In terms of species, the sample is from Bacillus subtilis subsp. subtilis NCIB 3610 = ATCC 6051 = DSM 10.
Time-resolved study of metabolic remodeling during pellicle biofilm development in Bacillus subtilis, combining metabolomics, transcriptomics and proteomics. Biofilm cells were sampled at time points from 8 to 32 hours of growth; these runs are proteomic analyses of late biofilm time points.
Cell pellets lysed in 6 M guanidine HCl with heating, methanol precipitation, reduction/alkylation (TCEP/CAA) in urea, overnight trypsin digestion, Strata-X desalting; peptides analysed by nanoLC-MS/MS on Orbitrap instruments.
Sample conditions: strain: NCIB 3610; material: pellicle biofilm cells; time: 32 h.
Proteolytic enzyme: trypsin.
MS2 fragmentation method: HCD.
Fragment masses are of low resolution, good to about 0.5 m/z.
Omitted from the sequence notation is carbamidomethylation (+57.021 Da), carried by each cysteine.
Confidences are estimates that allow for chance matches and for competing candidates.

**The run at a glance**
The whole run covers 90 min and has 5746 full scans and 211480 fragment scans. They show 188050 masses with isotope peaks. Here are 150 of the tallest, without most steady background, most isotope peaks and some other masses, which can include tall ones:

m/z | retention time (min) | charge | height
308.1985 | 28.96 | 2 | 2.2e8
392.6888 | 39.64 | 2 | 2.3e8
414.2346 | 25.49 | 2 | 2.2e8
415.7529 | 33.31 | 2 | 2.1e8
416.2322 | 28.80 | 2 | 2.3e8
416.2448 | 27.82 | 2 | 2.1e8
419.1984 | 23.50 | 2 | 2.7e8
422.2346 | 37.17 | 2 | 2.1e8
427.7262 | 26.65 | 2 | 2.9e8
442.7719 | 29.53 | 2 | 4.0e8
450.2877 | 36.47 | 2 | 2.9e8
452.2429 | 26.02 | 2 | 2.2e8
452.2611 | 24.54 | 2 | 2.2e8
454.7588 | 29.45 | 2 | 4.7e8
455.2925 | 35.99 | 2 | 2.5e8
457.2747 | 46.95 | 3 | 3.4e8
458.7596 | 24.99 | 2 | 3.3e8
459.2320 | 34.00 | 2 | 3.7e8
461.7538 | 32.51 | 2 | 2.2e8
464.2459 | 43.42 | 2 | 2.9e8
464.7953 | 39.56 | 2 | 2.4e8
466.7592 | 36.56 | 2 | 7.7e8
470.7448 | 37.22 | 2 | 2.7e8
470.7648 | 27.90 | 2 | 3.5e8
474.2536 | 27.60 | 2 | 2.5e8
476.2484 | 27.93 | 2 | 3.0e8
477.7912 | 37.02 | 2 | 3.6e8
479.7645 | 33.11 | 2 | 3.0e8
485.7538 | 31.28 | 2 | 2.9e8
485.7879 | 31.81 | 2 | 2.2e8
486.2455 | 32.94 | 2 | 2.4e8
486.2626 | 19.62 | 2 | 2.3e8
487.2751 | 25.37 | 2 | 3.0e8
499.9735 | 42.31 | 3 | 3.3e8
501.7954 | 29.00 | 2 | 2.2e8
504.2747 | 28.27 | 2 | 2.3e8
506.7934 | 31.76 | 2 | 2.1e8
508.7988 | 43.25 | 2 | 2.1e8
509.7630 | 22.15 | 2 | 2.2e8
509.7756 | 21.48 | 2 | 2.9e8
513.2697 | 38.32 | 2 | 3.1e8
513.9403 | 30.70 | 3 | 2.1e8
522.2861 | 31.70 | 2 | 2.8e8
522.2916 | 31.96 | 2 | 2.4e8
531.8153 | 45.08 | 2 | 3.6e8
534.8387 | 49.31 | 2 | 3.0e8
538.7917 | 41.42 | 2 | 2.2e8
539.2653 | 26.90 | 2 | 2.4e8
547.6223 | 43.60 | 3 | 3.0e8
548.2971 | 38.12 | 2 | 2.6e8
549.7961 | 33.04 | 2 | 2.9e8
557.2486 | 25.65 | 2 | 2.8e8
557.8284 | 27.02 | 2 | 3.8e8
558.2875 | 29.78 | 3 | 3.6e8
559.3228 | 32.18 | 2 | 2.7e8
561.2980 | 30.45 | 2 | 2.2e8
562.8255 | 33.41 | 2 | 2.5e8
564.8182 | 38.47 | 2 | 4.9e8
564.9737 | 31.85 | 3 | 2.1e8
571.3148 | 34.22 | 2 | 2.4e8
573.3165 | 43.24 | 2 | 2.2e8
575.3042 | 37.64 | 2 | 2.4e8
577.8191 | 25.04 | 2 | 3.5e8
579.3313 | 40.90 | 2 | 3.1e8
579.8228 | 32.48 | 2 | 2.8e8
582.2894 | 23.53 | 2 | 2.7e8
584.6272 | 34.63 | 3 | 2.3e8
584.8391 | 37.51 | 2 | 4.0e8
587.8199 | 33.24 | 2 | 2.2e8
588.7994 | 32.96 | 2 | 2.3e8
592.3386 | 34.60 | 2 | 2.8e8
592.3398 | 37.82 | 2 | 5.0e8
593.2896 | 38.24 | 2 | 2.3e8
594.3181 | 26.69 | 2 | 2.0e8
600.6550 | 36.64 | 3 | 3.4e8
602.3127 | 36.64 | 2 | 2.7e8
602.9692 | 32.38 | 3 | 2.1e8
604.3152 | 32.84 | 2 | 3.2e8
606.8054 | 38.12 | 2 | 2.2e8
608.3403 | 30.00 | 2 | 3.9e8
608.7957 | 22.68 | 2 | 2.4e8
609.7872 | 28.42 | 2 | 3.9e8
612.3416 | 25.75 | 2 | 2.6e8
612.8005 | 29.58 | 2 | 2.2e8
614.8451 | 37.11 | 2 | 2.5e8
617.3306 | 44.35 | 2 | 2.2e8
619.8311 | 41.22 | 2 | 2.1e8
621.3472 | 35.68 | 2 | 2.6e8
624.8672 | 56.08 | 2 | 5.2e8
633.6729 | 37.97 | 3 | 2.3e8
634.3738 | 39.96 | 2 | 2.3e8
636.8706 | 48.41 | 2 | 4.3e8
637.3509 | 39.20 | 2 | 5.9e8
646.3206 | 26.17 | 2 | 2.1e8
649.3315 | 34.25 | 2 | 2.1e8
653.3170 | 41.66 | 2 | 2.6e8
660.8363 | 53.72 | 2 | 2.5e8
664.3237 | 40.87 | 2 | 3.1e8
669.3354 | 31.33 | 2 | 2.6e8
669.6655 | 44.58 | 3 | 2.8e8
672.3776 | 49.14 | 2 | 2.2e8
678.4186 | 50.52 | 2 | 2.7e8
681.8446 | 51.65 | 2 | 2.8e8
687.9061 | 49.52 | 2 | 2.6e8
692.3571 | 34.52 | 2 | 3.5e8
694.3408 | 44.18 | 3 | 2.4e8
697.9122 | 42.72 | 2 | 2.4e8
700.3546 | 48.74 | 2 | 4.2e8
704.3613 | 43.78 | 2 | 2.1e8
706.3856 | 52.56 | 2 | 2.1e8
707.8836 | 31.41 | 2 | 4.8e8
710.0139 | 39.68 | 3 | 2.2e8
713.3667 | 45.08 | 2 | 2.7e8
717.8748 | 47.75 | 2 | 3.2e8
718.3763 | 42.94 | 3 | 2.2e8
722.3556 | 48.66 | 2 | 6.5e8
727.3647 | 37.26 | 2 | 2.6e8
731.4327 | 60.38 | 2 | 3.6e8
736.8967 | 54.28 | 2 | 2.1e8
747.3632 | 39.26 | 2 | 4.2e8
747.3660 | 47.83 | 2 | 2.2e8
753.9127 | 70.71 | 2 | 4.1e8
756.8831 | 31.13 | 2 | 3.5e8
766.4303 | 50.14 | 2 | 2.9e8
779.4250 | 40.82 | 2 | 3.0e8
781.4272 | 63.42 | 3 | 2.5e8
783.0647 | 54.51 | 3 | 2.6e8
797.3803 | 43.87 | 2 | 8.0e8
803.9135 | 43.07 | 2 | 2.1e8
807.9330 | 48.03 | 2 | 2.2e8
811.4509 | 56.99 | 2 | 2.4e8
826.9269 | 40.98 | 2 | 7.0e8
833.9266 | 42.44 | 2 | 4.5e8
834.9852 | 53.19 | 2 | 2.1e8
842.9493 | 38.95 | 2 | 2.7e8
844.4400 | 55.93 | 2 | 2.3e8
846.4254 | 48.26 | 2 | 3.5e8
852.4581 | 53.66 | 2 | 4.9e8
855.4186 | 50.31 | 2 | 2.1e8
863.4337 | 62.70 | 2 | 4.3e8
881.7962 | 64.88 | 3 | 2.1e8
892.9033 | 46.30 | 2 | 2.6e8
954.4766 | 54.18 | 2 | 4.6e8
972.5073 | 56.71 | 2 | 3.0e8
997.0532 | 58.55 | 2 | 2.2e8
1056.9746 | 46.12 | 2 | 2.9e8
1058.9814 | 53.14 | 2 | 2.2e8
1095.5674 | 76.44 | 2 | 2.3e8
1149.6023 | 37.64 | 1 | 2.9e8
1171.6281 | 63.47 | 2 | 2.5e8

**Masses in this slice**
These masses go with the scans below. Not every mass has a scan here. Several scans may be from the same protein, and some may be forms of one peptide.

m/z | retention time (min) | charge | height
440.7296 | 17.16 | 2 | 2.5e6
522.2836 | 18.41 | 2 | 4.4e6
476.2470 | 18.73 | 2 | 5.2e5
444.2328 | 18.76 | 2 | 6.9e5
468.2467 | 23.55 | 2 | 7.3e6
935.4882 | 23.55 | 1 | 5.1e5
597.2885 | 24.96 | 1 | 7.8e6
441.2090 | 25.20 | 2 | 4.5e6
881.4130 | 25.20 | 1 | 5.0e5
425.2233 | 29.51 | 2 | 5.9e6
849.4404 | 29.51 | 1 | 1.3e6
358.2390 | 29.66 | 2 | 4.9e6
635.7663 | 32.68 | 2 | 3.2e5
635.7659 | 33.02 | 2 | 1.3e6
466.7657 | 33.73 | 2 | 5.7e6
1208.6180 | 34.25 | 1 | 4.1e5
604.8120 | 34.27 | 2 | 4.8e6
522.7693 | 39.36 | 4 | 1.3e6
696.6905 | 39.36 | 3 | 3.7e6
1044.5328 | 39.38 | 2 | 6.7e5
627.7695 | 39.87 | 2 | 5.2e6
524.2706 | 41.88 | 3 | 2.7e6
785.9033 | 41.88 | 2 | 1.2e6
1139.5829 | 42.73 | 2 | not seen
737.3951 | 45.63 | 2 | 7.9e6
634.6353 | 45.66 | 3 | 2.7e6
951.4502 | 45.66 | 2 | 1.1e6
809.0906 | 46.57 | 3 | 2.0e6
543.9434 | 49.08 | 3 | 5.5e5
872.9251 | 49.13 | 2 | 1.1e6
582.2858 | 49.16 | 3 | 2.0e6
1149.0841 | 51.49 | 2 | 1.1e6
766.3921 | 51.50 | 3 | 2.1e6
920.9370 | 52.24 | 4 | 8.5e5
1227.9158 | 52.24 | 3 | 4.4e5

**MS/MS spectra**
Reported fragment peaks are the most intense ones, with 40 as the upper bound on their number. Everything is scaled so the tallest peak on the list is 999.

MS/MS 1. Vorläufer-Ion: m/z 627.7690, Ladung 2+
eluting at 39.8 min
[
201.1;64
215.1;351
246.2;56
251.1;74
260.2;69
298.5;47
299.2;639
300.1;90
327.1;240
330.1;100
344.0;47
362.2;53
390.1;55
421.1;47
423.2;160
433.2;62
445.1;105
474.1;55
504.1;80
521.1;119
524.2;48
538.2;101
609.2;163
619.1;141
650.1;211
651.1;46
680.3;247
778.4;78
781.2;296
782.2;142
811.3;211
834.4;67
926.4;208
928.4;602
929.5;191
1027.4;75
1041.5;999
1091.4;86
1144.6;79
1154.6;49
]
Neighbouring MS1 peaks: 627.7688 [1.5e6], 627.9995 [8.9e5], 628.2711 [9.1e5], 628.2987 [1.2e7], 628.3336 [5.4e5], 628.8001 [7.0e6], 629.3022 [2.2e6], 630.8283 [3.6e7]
Identified fragments:
390.1 y_3 +NTR
521.1 y_4 +M
650.1 y_5 +E
781.2 y_6 +M
928.4 y_7 +F
1091.4 y_8 +Y
327.1 b_2 +YY
474.1 b_3 +F
504.1 y_4-17
299.2 a_2
651.1 y_5 isotope
782.2 y_6 isotope
929.5 y_7 isotope
Proposed peptide: YYFMEMNTR
Match probability: 0.99

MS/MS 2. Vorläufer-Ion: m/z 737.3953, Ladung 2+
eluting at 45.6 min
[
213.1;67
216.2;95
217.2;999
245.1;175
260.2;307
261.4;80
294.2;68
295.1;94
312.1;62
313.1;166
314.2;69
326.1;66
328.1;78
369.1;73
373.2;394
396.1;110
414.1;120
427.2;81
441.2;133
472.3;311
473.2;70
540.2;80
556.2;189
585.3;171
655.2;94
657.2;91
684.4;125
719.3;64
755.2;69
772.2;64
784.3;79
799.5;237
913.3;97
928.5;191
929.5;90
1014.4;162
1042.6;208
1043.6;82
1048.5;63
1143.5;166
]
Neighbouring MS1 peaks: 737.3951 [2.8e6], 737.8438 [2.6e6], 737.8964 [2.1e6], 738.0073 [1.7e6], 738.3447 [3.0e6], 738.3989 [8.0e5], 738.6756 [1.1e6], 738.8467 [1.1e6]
Identified fragments:
260.2 y_2 +LK
373.2 y_3 +L
472.3 y_4 +V
585.3 y_5 +I
684.4 y_6 +V
799.5 y_7 +D
928.5 y_8 +E
1042.6 y_9 +N
1143.5 y_10 +T
217.2 b_2 +ES
313.1 b_3-18
414.1 b_4-18
657.2 b_6-18
772.2 b_7-18
473.2 y_4 isotope
929.5 y_8 isotope
1043.6 y_9 isotope
Proposed peptide: ESNTNEDVIVLLK
Match probability: 0.99

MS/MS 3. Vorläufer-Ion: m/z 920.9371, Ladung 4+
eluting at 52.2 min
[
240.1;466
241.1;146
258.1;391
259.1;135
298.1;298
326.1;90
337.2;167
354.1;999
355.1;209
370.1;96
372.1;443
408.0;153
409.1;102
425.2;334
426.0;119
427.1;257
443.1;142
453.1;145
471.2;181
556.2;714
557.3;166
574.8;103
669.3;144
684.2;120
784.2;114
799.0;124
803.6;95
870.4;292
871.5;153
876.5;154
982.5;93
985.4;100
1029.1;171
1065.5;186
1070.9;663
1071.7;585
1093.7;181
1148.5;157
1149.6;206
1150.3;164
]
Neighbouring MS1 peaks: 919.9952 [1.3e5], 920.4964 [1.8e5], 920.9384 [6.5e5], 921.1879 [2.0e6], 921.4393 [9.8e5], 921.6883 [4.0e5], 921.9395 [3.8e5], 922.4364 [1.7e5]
Identified fragments:
556.2 y_6
870.4 y_9 +GEK
985.4 y_10 +D
1148.5 y_11 +Y
574.8 y_11^2+
799.0 y_15^2+
1149.6 y_21^2+
1070.9 y_29^3+
258.1 b_2 +EQ
372.1 b_3 +N
471.2 b_4 +V
240.1 b_2-18
354.1 b_3-18
453.1 b_4-18
557.3 y_6 isotope
871.5 y_9 isotope
Proposed peptide: EQNVPAEEEIDELENESEHIVVYDGEKPVGAGR
Match probability: 0.90

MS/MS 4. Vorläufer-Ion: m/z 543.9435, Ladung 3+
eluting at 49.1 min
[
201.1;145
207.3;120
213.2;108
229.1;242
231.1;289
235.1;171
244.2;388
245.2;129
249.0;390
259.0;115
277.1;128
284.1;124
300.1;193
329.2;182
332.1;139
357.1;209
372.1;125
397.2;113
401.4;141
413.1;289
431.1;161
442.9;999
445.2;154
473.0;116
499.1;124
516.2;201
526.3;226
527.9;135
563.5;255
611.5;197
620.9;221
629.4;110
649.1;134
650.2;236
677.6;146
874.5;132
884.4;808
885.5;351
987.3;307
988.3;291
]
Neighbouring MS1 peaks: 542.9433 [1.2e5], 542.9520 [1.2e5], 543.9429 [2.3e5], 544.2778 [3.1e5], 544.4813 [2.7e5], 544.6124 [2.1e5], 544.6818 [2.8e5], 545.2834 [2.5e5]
Identified fragments:
650.2 y_5
884.4 y_7 +PH
442.9 y_7^2+
499.1 y_8^2+ +I
527.9 y_9^2+ +G
563.5 y_10^2+ +A
620.9 y_11^2+ +D
677.6 y_12^2+ +L
277.1 b_2 +EF
611.5 b_11^2+
259.0 b_2-18
249.0 a_2
885.5 y_7 isotope
Proposed peptide: EFLDAGIPHLQMMK
Match probability: 0.99

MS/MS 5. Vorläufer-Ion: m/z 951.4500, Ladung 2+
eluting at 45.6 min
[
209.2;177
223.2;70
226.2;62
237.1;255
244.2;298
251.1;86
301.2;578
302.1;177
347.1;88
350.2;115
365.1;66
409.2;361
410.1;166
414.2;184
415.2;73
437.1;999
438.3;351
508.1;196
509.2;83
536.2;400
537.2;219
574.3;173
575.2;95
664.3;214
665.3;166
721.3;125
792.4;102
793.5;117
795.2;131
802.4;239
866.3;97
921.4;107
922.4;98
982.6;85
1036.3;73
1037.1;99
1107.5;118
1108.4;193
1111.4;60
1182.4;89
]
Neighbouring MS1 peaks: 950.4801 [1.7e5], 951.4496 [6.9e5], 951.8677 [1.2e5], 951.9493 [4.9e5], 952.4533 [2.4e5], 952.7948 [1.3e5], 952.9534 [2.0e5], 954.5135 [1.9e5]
Identified fragments:
244.2 y_2 +PK
301.2 y_3 +G
414.2 y_4 +I
574.3 y_5 +C
721.3 y_6 +F
792.4 y_7 +A
921.4 y_8 +E
1036.3 y_9 +D
1107.5 y_10 +A
802.4 y_14^2+
437.1 b_4
536.2 b_5 +V
664.3 b_6 +Q
866.3 b_8 +MA
226.2 y_2-18
409.2 a_4
438.3 b_4 isotope
Proposed peptide: DALHVQMADEAFCIGPK
Match probability: 0.99

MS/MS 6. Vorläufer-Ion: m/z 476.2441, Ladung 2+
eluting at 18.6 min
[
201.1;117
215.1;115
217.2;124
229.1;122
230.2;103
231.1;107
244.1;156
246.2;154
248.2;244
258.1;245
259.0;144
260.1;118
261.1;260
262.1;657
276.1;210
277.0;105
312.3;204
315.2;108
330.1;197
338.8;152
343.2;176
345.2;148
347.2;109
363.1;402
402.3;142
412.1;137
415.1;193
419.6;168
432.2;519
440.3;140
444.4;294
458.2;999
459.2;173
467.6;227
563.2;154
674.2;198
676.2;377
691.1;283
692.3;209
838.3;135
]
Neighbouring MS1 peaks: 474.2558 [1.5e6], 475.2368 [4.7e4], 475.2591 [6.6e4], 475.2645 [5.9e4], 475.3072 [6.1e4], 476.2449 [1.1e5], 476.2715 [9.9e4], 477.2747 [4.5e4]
Identified fragments:
276.1 y_2 +EK
363.1 y_3 +S
563.2 y_5 +SL
691.1 y_6 +Q
838.3 y_7 +M(+15.99)
419.6 y_7^2+
261.1 b_2 +LM(+15.99)
676.2 b_6
258.1 y_2-18
458.2 b_4-18 or y_4-18
Proposed peptide: LM(+15.99)QSLSEK
Match probability: 0.65

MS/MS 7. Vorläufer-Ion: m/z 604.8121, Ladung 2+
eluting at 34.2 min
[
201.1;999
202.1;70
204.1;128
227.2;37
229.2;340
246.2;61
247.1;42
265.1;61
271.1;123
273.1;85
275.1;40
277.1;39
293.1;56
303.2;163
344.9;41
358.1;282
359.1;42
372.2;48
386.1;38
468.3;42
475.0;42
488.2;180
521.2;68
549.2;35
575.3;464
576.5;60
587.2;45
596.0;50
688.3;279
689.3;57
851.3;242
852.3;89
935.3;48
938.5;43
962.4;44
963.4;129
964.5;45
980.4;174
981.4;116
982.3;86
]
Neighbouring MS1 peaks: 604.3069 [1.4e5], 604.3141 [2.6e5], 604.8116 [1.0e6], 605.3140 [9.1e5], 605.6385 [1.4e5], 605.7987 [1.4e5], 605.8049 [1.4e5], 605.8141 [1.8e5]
Identified fragments:
204.1 y_2 +GK
303.2 y_3 +V
488.2 y_5 +GQ
575.3 y_6 +S
688.3 y_7 +L
344.9 y_7^2+
851.3 y_8 +Y
980.4 y_9 +E
229.2 b_2 +DI
358.1 b_3 +E
521.2 b_4 +Y
962.4 y_9-18
963.4 y_9-17
201.1 a_2
596.0 precursor-18^2+
359.1 b_3 isotope
576.5 y_6 isotope
689.3 y_7 isotope
852.3 y_8 isotope
964.5 y_9-17 isotope
981.4 y_9 isotope
Proposed peptide: DIEYLSGQVGK
Match probability: 0.99

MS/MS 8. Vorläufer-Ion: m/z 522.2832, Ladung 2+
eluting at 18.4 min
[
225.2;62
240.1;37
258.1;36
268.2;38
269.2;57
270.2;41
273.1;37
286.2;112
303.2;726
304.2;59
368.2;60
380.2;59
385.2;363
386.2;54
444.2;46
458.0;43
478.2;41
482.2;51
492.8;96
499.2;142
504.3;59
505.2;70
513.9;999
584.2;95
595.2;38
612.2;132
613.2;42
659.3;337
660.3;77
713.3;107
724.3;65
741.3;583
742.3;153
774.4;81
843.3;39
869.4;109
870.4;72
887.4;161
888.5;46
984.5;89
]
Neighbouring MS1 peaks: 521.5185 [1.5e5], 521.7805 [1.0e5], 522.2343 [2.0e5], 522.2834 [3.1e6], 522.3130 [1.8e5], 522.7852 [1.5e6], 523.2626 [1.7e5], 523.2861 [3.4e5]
Identified fragments:
303.2 y_2 +QR
273.1 y_4^2+ +IE
659.3 y_5 +N
774.4 y_6 +D
887.4 y_7 +L
444.2 y_7^2+
270.2 b_2 +RL
385.2 b_3 +D
499.2 b_4 +N
612.2 b_5 +I
741.3 b_6 +E
869.4 b_7 +Q
368.2 b_3-17
482.2 b_4-17
595.2 b_5-17
724.3 b_6-17
584.2 a_5
713.3 a_6
386.2 b_3 isotope
613.2 b_5 isotope
660.3 y_5 isotope
742.3 b_6 isotope
888.5 y_7 isotope
Proposed peptide: RLDNIEQR
Match probability: 0.99

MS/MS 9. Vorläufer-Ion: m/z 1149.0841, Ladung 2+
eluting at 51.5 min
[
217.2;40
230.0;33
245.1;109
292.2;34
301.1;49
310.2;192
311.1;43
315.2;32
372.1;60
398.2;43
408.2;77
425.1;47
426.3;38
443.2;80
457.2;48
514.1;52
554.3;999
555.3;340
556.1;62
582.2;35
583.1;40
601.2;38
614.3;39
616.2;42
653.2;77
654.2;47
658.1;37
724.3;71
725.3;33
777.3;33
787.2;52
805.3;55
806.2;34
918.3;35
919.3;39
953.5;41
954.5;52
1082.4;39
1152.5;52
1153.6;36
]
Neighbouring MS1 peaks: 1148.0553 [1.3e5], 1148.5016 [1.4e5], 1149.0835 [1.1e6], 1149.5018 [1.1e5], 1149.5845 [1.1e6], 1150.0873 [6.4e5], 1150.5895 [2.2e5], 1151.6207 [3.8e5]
Identified fragments:
310.2 y_2 +YK
457.2 y_3 +F
554.3 y_4 +P
653.2 y_5 +V
724.3 y_6 +A
953.5 y_8 +TQ
1152.5 y_10 +AQ
443.2 b_6
514.1 b_7 +A
601.2 b_8 +S
658.1 b_9 +G
805.3 b_10 +F
918.3 b_11 +I
425.1 b_6-18
583.1 b_8-18
787.2 b_10-18
301.1 a_4
777.3 a_10
555.3 y_4 isotope
725.3 y_6 isotope
806.2 b_10 isotope
1153.6 y_10 isotope
Proposed peptide: AAADGGASGFILNAQTQAVPFYK
Match probability: 0.99

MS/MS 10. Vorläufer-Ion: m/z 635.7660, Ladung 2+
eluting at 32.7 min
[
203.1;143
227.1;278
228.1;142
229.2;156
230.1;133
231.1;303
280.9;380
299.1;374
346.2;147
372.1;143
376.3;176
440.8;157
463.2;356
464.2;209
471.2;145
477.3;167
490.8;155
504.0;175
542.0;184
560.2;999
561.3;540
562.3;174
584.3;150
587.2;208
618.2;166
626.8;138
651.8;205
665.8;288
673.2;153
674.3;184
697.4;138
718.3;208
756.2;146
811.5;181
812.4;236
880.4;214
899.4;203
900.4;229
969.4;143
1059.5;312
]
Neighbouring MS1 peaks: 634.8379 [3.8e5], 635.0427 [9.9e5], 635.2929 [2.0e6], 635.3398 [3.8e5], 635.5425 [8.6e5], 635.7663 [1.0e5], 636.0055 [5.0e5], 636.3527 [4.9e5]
Identified fragments:
372.1 y_3-18
587.2 b_4-18
299.1 a_2
626.8 precursor-18^2+
Proposed peptide: YYFMEM(+15.99)NTR
Match probability: 0.55
Also possible: YYFM(+15.99)EMNTR - 0.05
The site of the modification is ambiguous.

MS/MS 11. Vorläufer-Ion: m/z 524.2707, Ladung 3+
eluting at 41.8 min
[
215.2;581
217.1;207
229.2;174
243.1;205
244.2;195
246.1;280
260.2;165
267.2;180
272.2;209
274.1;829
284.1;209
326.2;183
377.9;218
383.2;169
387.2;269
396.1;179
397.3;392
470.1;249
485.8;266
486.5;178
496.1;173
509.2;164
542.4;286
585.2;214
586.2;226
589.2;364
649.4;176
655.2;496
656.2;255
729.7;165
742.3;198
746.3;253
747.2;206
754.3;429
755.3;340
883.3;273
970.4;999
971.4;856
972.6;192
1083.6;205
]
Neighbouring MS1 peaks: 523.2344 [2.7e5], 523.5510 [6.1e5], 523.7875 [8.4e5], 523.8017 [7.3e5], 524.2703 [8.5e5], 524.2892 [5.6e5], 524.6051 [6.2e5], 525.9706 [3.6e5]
Identified fragments:
260.2 y_2 +LK
397.3 y_3 +H
655.2 y_5 +EE
754.3 y_6 +V
377.9 y_6^2+
883.3 y_7 +E
970.4 y_8 +S
485.8 y_8^2+
1083.6 y_9 +I
542.4 y_9^2+
649.4 y_11^2+ +LT
742.3 y_13^2+ +GE
274.1 b_3 +SGE
387.2 b_4 +L
243.1 y_2-17
509.2 y_4-17
246.1 a_3
Proposed peptide: SGELTISEVEEHLK
Match probability: 0.99

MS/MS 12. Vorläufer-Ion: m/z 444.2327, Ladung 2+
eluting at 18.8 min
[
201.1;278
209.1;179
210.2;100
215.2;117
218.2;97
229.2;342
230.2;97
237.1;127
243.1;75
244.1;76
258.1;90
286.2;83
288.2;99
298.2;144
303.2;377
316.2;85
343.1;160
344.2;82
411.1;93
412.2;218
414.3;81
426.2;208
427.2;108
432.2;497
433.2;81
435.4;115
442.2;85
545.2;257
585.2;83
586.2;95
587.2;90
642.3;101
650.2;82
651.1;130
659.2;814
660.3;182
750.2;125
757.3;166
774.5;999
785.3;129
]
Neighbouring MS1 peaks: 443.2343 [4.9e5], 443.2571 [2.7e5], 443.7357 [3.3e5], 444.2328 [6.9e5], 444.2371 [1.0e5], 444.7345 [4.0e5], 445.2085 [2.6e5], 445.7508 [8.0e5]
Against scan 8, the neutral mass is about 156.10 Da lighter. Recurring here: that scan's y_2, y_5 and y_6. Shifted by that mass: scan 8's b_3 to 229.2 (b_2 here), b_4 to 343.1 (b_3 here), b_6 to 585.2 (b_5 here).
Identified fragments:
303.2 y_2 +QR
432.2 y_3 +E
545.2 y_4 +I
659.2 y_5 +N
774.5 y_6 +D
229.2 b_2 +LD
343.1 b_3 +N
585.2 b_5 +IE
286.2 y_2-17
642.3 y_5-17
757.3 y_6-17
201.1 a_2
435.4 precursor-18^2+
433.2 y_3 isotope
660.3 y_5 isotope
Proposed peptide: LDNIEQR
Match probability: 0.99

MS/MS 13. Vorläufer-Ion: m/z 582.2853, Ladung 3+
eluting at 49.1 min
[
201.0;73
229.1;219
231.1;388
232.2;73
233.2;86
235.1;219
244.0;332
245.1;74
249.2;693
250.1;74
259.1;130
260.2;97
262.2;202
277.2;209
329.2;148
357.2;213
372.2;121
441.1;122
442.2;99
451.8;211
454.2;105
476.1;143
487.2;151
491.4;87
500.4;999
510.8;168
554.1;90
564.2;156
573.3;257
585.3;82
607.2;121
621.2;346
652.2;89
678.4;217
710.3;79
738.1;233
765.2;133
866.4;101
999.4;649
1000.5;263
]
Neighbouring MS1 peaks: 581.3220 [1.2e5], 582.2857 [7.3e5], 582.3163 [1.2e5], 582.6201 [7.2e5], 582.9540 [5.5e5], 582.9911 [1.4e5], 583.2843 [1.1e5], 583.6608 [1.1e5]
Against scan 4, this peptide measures about 115.03 Da heavier. The peaks in common include that scan's b_2. Shifted by that mass, divided by the ion's charge: scan 4's y_5 to 765.2 (y_6 here), y_7 to 999.4 (y_8 here), y_7^2+ to 500.4 (y_8^2+ here), y_9^2+ to 585.3 (y_10^2+ here), y_10^2+ to 621.2 (y_11^2+ here).
Identified fragments:
262.2 y_2 +KD
652.2 y_5 +QMM
765.2 y_6 +L
451.8 y_7^2+ +H
999.4 y_8 +P
500.4 y_8^2+
585.3 y_10^2+ +GI
621.2 y_11^2+ +A
678.4 y_12^2+ +D
277.2 b_2 +EF
259.1 b_2-18
372.2 b_3-18
487.2 b_4-18
249.2 a_2
1000.5 y_8 isotope
Proposed peptide: EFLDAGIPHLQMMKD
Match probability: 0.99

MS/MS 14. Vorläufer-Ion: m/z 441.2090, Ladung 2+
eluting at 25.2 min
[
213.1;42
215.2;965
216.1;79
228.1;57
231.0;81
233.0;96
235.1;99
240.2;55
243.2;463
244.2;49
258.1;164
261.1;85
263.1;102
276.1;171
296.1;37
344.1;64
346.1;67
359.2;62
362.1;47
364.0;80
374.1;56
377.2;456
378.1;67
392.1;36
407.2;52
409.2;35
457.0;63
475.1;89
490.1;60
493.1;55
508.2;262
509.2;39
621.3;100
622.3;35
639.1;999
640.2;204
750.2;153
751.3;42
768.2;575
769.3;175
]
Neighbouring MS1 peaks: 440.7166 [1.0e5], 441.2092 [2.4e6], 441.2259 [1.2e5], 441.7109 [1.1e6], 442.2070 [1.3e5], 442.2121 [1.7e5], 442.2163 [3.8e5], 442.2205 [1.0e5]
Identified fragments:
276.1 y_2 +EK
377.2 y_3 +T
508.2 y_4 +M
639.1 y_5 +M
768.2 y_6 +E
243.2 b_2 +LE
374.1 b_3 +M
258.1 y_2-18
359.2 y_3-18
490.1 y_4-18
621.3 y_5-18
750.2 y_6-18
215.2 a_2
346.1 a_3
378.1 y_3 isotope
509.2 y_4 isotope
640.2 y_5 isotope
769.3 y_6 isotope
Proposed peptide: LEMMTEK
Match probability: 0.99

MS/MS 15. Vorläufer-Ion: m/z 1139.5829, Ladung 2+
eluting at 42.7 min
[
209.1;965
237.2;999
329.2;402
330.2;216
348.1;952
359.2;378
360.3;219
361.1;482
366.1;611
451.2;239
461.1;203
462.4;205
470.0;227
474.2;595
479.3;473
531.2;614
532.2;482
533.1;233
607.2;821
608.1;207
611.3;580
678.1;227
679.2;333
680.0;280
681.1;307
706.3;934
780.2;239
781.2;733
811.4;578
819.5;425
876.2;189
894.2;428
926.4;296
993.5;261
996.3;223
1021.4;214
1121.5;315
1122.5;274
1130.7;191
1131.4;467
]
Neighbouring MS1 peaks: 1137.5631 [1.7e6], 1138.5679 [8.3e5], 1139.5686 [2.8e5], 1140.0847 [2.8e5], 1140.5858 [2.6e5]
Identified fragments:
361.1 y_3 +GER
474.2 y_4 +L
611.3 y_5 +H
996.3 y_9
1021.4 y_18^2+
237.2 b_2 +HV
366.1 b_3 +E
479.3 b_4 +I
607.2 b_5 +Q
706.3 b_6 +V
819.5 b_7 +L
348.1 b_3-18
461.1 b_4-18
209.1 a_2
451.2 a_4
1130.7 precursor-18^2+
608.1 b_5 isotope
Proposed peptide: HVEIQVLADNYGNTIHLGER
Match probability: 0.99

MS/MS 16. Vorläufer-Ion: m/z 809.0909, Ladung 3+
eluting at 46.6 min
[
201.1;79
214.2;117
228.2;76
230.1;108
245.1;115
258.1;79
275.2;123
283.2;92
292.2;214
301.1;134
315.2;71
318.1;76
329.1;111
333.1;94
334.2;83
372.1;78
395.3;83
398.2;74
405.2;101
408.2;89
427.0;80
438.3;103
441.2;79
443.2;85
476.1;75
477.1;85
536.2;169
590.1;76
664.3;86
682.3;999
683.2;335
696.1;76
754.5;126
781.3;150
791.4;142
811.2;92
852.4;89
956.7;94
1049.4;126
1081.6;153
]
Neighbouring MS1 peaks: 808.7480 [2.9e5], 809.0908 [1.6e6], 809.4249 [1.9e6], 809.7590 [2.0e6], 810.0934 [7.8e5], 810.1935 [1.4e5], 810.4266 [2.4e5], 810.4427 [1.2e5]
Against scan 9, this peptide measures about 128.10 Da heavier. Shared peaks include scan 9's b_6. Moved by the same mass: that scan's y_2 to 438.3 (y_3 here), y_4 to 682.3 (y_5 here), y_5 to 781.3 (y_6 here), y_6 to 852.4 (y_7 here), y_8 to 1081.6 (y_9 here).
Identified fragments:
275.2 y_2 +KK
438.3 y_3 +Y
682.3 y_5 +PF
781.3 y_6 +V
852.4 y_7 +A
427.0 y_7^2+
1081.6 y_9 +TQ
754.5 y_13^2+
811.2 y_14^2+ +I
590.1 y_15^3+ +F
956.7 y_17^2+ +SG
1049.4 y_20^2+ +GGA
214.2 b_3 +AAA
329.1 b_4 +D
443.2 b_6 +GG
258.1 y_2-17
301.1 a_4 or b_8^2+
683.2 y_5 isotope
Proposed peptide: AAADGGASGFILNAQTQAVPFYKK
Match probability: 0.99

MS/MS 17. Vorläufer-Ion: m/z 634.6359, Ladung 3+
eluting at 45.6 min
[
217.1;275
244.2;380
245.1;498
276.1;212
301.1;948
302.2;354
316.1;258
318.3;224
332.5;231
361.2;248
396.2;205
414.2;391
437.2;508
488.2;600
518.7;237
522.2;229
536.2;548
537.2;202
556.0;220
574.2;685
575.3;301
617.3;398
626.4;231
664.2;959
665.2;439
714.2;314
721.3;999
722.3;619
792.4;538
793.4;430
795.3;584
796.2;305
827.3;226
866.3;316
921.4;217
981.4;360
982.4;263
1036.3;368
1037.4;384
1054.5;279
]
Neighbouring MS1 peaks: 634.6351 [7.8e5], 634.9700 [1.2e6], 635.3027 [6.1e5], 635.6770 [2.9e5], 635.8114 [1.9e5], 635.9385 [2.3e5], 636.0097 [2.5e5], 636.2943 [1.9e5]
Same neutral mass as scan 5, in a different charge state and at about the same time. Shared peaks include that scan's y_2, y_3, y_4, y_5, y_6, y_7, y_8 and y_9.
Identified fragments:
244.2 y_2 +PK
301.1 y_3 +G
414.2 y_4 +I
574.2 y_5 +C
721.3 y_6 +F
361.2 y_6^2+
792.4 y_7 +A
921.4 y_8 +E
1036.3 y_9 +D
518.7 y_9^2+
437.2 b_4
536.2 b_5 +V
664.2 b_6 +Q
332.5 b_6^2+
795.3 b_7 +M
866.3 b_8 +A
981.4 b_9 +D
556.0 b_10^2+ +E
396.2 y_4-18
537.2 b_5 isotope
575.3 y_5 isotope
665.2 b_6 isotope
796.2 b_7 isotope
982.4 b_9 isotope
Proposed peptide: DALHVQMADEAFCIGPK
Match probability: 0.99

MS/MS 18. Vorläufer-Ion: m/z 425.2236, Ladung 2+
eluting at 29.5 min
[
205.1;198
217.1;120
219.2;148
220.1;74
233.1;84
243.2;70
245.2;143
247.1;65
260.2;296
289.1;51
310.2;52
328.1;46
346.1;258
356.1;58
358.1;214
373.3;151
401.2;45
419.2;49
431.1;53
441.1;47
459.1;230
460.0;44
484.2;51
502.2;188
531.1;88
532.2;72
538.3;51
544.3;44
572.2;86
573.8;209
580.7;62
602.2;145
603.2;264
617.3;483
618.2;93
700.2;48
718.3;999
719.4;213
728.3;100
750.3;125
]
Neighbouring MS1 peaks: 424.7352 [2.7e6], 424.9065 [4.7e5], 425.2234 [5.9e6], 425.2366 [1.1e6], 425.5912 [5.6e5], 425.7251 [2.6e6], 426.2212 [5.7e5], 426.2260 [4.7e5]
Identified fragments:
260.2 y_2 +LK
373.3 y_3 +L
502.2 y_4 +E
617.3 y_5 +D
718.3 y_6 +T
233.1 b_2 +MT
356.1 y_3-17
484.2 y_4-18
459.1 b_4-18
572.2 b_5-18
205.1 a_2
460.0 b_4-18 isotope
618.2 y_5 isotope
719.4 y_6 isotope
Proposed peptide: MTDELLK
Match probability: 0.99

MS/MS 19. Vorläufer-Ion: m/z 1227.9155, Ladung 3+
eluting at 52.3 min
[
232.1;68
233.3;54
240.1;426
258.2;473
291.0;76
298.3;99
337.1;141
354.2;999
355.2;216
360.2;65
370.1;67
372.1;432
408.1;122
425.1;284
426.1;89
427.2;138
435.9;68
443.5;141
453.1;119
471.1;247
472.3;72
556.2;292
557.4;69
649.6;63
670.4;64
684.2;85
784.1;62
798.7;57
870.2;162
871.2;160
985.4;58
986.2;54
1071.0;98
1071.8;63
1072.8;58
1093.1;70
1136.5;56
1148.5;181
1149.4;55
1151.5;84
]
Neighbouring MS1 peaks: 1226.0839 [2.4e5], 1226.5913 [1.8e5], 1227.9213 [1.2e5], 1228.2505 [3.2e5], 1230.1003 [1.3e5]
Identified fragments:
232.1 y_2 +GR
360.2 y_4 +GA
556.2 y_6 +PV
684.2 y_7 +K
870.2 y_9 +GE
435.9 y_9^2+
985.4 y_10 +D
1148.5 y_11 +Y
798.7 y_15^2+
1093.1 y_20^2+
1071.0 y_29^3+
258.2 b_2 +EQ
372.1 b_3 +N
471.1 b_4 +V
240.1 b_2-18
354.2 b_3-18
453.1 b_4-18
355.2 b_3-18 isotope
557.4 y_6 isotope
Proposed peptide: EQNVPAEEEIDELENESEHIVVYDGEKPVGAGR at M+1
Match probability: 0.90

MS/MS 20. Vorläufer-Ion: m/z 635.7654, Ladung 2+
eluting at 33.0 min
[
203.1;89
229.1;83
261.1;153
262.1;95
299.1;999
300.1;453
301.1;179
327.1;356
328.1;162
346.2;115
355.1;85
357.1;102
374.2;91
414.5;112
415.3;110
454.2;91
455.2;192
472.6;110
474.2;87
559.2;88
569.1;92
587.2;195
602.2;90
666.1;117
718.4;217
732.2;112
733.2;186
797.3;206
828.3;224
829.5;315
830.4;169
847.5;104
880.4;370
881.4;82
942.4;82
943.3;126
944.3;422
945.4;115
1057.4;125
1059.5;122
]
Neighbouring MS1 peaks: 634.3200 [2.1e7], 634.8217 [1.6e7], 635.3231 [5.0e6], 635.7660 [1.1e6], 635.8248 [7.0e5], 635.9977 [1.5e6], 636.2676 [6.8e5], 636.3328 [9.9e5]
Against scan 1, this peptide measures about 15.99 Da heavier. The peaks in common include that scan's b_2 and b_3. Shifted by that mass: scan 1's y_5 to 666.1, y_6 to 797.3, y_7 to 944.3.
Identified fragments:
666.1 y_5
797.3 y_6 +M
944.3 y_7 +F
472.6 y_7^2+
327.1 b_2 +YY
474.2 b_3 +F
587.2 b_4-18
299.1 a_2
945.4 y_7 isotope
Proposed peptide: YYFMEM(+15.99)NTR
Match probability: 0.70
Also possible: YYFM(+15.99)EMNTR - 0.30
The site of the modification is ambiguous.

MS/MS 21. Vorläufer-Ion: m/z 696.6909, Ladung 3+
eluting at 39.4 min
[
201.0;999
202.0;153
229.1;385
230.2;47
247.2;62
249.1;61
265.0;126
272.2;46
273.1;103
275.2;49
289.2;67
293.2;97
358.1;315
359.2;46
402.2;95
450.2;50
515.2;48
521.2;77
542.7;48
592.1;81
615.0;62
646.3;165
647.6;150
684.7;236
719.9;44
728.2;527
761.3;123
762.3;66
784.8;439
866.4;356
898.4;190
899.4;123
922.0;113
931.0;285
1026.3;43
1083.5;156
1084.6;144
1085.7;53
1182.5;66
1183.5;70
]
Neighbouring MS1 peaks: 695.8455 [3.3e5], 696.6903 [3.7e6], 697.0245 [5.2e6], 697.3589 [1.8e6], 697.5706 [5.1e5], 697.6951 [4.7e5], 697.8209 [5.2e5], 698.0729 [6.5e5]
Compared with scan 7, the neutral mass is about 879.44 Da heavier. The peaks in common include scan 7's b_2, b_3 and b_4. Shifted by that mass, divided by the ion's charge: that scan's y_2 to 1083.5 (y_9 here), y_3 to 1182.5 (y_10 here), y_7^2+ to 784.8 (y_14^2+ here).
Identified fragments:
289.2 y_2 +NR
402.2 y_3 +L
515.2 y_4 +I
646.3 y_5 +M
761.3 y_6 +D
898.4 y_7 +H
1083.5 y_9 +GK
1182.5 y_10 +V
592.1 y_10^2+
684.7 y_12^2+ +GQ
728.2 y_13^2+ +S
784.8 y_14^2+ +L
866.4 y_15^2+ +Y
229.1 b_2 +DI
358.1 b_3 +E
521.2 b_4 +Y
272.2 y_2-17
201.0 a_2
359.2 b_3 isotope
762.3 y_6 isotope
899.4 y_7 isotope
Proposed peptide: DIEYLSGQVGKHDMILNR
Match probability: 0.99

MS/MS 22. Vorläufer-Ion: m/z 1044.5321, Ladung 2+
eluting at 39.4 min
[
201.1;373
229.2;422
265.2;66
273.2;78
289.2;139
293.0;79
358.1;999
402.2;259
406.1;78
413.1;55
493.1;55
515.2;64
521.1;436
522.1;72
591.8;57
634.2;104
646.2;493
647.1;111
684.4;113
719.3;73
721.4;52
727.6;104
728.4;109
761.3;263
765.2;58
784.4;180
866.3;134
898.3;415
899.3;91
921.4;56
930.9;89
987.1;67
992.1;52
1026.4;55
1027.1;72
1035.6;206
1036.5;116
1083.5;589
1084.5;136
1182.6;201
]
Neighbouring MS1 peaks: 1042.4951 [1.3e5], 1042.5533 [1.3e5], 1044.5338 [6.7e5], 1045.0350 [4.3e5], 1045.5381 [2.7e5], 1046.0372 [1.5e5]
Same neutral mass as scan 21, at another charge and at about the same time. The peaks in common include scan 21's y_7, y_9, y_10, y_10^2+, y_12^2+, y_13^2+, y_14^2+ and y_15^2+.
Identified fragments:
289.2 y_2 +NR
402.2 y_3 +L
515.2 y_4 +I
646.2 y_5 +M
761.3 y_6 +D
898.3 y_7 +H
1026.4 y_8 +K
1083.5 y_9 +G
1182.6 y_10 +V
591.8 y_10^2+
684.4 y_12^2+ +GQ
728.4 y_13^2+ +S
784.4 y_14^2+ +L
866.3 y_15^2+ +Y
930.9 y_16^2+ +E
987.1 y_17^2+ +I
229.2 b_2 +DI
358.1 b_3 +E
521.1 b_4 +Y
634.2 b_5 +L
721.4 b_6 +S
201.1 a_2
493.1 a_4
1035.6 precursor-18^2+
522.1 b_4 isotope
647.1 y_5 isotope
899.3 y_7 isotope
1084.5 y_9 isotope
Proposed peptide: DIEYLSGQVGKHDMILNR
Match probability: 0.99

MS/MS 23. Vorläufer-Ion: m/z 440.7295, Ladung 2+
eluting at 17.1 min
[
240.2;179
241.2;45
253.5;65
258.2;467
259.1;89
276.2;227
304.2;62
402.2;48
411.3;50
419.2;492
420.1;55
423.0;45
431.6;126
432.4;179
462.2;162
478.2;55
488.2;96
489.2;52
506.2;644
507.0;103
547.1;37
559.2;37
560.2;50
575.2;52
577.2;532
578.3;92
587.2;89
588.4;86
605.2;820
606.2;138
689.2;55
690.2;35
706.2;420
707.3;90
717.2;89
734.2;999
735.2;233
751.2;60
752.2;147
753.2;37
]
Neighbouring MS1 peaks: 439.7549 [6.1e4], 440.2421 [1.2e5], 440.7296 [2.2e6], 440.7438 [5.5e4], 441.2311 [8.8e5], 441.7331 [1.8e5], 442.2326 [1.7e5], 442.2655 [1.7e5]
Identified fragments:
462.2 y_4
577.2 y_5 +D
304.2 b_2 +RF
419.2 b_3 +D
506.2 b_4 +S
605.2 b_5 +V
734.2 b_6 +E
559.2 y_5-18
560.2 y_5-17
402.2 b_3-17
488.2 b_4-18
587.2 b_5-18
717.2 b_6-17
478.2 a_4
276.2 y_2 or a_2
431.6 precursor-18^2+
420.1 b_3 isotope
507.0 b_4 isotope
578.3 y_5 isotope
606.2 b_5 isotope
735.2 b_6 isotope
Proposed peptide: RFDSVEK
Match probability: 0.99

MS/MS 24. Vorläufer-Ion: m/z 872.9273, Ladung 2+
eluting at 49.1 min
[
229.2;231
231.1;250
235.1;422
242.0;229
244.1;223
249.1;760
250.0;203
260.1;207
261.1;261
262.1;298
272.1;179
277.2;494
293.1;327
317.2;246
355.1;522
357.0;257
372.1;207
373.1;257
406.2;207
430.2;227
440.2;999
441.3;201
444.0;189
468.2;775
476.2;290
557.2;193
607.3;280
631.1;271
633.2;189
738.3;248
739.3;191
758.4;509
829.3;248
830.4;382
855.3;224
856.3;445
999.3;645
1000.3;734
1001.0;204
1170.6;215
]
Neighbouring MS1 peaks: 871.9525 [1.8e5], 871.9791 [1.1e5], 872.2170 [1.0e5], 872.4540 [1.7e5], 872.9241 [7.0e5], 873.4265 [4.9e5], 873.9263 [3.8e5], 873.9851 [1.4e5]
The same neutral mass as scan 13, at another charge and at about the same time. The peaks in common include that scan's b_2, y_2 and y_8.
Identified fragments:
262.1 y_2 +KD
999.3 y_8
277.2 b_2 +EF
633.2 b_6
244.1 y_2-18
372.1 b_3-18
249.1 a_2
Proposed peptide: EFLDAGIPHLQMMKD
Match probability: 0.90

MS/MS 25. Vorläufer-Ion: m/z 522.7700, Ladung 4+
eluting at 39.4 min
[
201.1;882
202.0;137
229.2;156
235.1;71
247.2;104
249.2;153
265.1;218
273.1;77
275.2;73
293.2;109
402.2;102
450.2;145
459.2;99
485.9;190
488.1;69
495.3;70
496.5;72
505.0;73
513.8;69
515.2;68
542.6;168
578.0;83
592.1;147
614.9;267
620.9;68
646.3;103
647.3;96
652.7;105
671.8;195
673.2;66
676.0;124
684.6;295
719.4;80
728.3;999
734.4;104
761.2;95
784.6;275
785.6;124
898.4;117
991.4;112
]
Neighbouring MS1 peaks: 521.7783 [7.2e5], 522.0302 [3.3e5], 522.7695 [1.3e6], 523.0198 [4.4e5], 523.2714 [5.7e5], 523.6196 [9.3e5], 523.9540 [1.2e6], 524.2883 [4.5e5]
The same neutral mass as scan 21, at another charge and at about the same time. Shared peaks include scan 21's y_4, y_5, y_6, y_7, y_10^2+, y_12^2+, y_13^2+ and y_14^2+.
Identified fragments:
402.2 y_3 +LNR
515.2 y_4 +I
646.3 y_5 +M
761.2 y_6 +D
898.4 y_7 +H
513.8 y_8^2+ +K
542.6 y_9^2+ +G
592.1 y_10^2+ +V
684.6 y_12^2+ +GQ
728.3 y_13^2+ +S
485.9 y_13^3+
784.6 y_14^2+ +L
578.0 y_15^3+ +Y
620.9 y_16^3+ +E
229.2 b_2 +DI
201.1 a_2
Proposed peptide: DIEYLSGQVGKHDMILNR
Match probability: 0.99

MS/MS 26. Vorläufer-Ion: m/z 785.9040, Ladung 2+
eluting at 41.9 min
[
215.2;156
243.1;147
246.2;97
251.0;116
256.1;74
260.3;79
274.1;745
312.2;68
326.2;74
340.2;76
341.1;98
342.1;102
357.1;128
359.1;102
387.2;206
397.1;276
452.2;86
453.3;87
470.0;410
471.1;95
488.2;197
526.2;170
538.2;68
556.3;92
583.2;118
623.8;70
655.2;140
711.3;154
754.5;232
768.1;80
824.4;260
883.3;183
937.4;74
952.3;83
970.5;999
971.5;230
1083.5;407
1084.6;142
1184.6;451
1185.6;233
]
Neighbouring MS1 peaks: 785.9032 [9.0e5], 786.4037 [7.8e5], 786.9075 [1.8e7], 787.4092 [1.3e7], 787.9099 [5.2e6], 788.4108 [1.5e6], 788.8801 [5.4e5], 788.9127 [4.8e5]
Same neutral mass as scan 11, at another charge and at about the same time. Shared peaks include scan 11's b_4, y_2, y_3, y_5, y_6, y_7, y_8 and y_9.
Identified fragments:
260.3 y_2 +LK
397.1 y_3 +H
526.2 y_4 +E
655.2 y_5 +E
754.5 y_6 +V
883.3 y_7 +E
970.5 y_8 +S
1083.5 y_9 +I
1184.6 y_10 +T
274.1 b_3 +SGE
387.2 b_4 +L
488.2 b_5 +T
243.1 y_2-17
256.1 b_3-18
470.0 b_5-18
583.2 b_6-18
246.2 a_3
359.1 a_4
471.1 b_5-18 isotope
971.5 y_8 isotope
1084.6 y_9 isotope
1185.6 y_10 isotope
Proposed peptide: SGELTISEVEEHLK
Match probability: 0.99

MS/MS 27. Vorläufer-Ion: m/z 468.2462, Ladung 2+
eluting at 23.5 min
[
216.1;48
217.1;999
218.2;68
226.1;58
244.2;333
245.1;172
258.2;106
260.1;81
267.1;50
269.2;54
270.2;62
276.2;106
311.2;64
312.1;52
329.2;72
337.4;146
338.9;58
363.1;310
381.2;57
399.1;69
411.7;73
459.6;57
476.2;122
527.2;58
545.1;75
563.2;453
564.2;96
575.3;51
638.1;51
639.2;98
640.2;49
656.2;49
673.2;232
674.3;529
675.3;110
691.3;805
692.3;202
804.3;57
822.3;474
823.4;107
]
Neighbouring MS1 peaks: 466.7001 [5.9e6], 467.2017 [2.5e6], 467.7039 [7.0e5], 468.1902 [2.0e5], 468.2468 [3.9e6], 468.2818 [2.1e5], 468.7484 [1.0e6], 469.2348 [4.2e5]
Identified fragments:
276.2 y_2 +EK
363.1 y_3 +S
476.2 y_4 +L
563.2 y_5 +S
691.3 y_6 +Q
822.3 y_7 +M
411.7 y_7^2+
258.2 y_2-18
673.2 y_6-18
674.3 y_6-17
804.3 y_7-18
217.1 a_2
564.2 y_5 isotope
675.3 y_6-17 isotope
692.3 y_6 isotope
823.4 y_7 isotope
Proposed peptide: LMQSLSEK
Match probability: 0.95

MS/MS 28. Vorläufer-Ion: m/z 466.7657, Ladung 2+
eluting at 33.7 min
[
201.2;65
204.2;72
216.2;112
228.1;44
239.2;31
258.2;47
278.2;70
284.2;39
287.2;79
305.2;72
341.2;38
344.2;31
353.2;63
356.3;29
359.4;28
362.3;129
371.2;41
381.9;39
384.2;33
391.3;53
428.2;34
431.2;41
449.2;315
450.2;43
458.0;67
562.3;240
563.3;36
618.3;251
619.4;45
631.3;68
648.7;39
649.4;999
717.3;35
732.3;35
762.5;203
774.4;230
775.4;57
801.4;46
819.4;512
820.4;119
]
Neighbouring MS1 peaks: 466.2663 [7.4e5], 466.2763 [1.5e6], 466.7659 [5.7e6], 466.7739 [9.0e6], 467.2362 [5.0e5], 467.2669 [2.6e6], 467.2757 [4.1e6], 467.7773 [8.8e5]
Identified fragments:
278.2 y_2 +MK
391.3 y_3 +I
618.3 y_6 +GGI
359.4 y_7^2+ +V
774.4 y_8 +G
216.2 b_3 +SAG
287.2 a_4
344.2 a_5
458.0 precursor-18^2+
619.4 y_6 isotope
775.4 y_8 isotope
Proposed peptide: SAGVGGIIMK
Match probability: 0.90

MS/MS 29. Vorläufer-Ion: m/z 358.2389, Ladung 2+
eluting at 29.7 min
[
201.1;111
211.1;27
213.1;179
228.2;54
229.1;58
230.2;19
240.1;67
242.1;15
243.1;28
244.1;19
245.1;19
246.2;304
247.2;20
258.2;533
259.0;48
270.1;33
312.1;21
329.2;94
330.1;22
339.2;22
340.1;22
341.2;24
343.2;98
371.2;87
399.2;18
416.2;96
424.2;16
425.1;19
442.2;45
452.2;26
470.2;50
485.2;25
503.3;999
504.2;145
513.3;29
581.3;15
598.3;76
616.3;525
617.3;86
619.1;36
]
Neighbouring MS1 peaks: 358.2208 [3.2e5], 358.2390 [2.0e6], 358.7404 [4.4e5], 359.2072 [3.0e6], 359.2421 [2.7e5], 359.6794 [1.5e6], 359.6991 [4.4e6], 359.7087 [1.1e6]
Identified fragments: none
Proposed peptide: no reliable match

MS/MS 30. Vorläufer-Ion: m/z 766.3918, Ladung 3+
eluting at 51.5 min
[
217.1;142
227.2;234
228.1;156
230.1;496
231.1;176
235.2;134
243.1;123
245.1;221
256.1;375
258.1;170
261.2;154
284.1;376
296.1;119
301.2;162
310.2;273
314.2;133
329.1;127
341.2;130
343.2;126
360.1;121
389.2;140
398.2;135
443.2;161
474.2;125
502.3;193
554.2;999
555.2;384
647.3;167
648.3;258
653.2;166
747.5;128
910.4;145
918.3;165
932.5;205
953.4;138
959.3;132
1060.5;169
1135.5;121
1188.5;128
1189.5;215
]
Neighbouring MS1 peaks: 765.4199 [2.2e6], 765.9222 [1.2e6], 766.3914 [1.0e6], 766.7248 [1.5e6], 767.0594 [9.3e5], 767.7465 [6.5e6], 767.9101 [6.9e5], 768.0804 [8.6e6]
The same neutral mass as scan 9, in a different charge state and at about the same time. Recurring here: that scan's b_6, b_11, y_2, y_4, y_5 and y_8.
Identified fragments:
310.2 y_2 +YK
554.2 y_4 +PF
653.2 y_5 +V
953.4 y_8 +TQA
329.1 b_4
443.2 b_6 +GG
918.3 b_11
1135.5 y_10-17
555.2 y_4 isotope
Proposed peptide: AAADGGASGFILNAQTQAVPFYK
Match probability: 0.90

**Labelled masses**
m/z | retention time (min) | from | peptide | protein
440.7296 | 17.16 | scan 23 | RFDSVEK | zpaI
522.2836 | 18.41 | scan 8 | RLDNIEQR | zpaI
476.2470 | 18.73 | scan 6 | LM(+15.99)QSLSEK (uncertain) | zpaI, if the peptide is right
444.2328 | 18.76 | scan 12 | LDNIEQR | zpaI
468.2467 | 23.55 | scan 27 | LMQSLSEK | zpaI
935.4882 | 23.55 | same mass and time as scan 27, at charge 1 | LMQSLSEK | zpaI
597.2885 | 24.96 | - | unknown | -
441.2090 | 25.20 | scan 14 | LEMMTEK | zpaI
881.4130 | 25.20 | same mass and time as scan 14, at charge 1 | LEMMTEK | zpaI
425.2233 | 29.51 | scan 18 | MTDELLK | zpaI
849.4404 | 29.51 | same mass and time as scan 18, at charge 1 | MTDELLK | zpaI
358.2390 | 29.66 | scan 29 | unknown | -
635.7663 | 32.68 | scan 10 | YYFMEM(+15.99)NTR (uncertain) | accC1, if the peptide is right
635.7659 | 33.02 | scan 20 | YYFMEM(+15.99)NTR (site uncertain) | accC1
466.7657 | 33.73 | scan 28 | SAGVGGIIMK | yjcF
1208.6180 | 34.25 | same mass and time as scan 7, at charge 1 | DIEYLSGQVGK | zpaI
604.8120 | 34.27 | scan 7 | DIEYLSGQVGK | zpaI
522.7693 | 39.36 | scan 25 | DIEYLSGQVGKHDMILNR | zpaI
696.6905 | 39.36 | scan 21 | DIEYLSGQVGKHDMILNR | zpaI
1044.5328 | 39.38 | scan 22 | DIEYLSGQVGKHDMILNR | zpaI
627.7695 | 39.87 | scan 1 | YYFMEMNTR | accC1
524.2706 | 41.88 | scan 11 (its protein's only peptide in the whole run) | SGELTISEVEEHLK | pksN (rests on one peptide)
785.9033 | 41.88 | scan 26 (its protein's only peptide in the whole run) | SGELTISEVEEHLK | pksN (rests on one peptide)
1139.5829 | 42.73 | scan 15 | HVEIQVLADNYGNTIHLGER | accC1
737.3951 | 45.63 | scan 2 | ESNTNEDVIVLLK | zpaI
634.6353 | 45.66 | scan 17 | DALHVQMADEAFCIGPK | accC1
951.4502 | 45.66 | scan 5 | DALHVQMADEAFCIGPK | accC1
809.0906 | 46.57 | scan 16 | AAADGGASGFILNAQTQAVPFYKK | yjcF
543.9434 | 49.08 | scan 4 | EFLDAGIPHLQMMK | yjcF
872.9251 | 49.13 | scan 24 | EFLDAGIPHLQMMKD | yjcF
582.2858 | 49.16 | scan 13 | EFLDAGIPHLQMMKD | yjcF
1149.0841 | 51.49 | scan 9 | AAADGGASGFILNAQTQAVPFYK | yjcF
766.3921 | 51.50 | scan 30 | AAADGGASGFILNAQTQAVPFYK | yjcF
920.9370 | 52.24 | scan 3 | EQNVPAEEEIDELENESEHIVVYDGEKPVGAGR | yjcF
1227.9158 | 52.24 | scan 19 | EQNVPAEEEIDELENESEHIVVYDGEKPVGAGR at M+1 | yjcF

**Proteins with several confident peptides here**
- Scans 1, 5, 15, 17 and 20: 3 peptides of Biotin carboxylase 1 (accC1, P49787). These scans cover residues 38-54, 208-227 and 285-293 of its 450 residues. Scan 10 may belong here too.
- Scans 2, 7, 8, 12, 14, 18, 21, 22, 23, 25 and 27: 9 peptides of Uncharacterized protein (zpaI, S5DTL1). These scans cover residues 1-15, 26-60 and 72-89 of its 92 residues. Scan 6 may belong here too.
- Scans 3, 4, 9, 13, 16, 19, 24, 28 and 30: 6 peptides of Uncharacterized N-acetyltransferase YjcF (yjcF, O31628). These scans cover residues 26-58, 79-88, 93-116 and 126-140 of its 140 residues.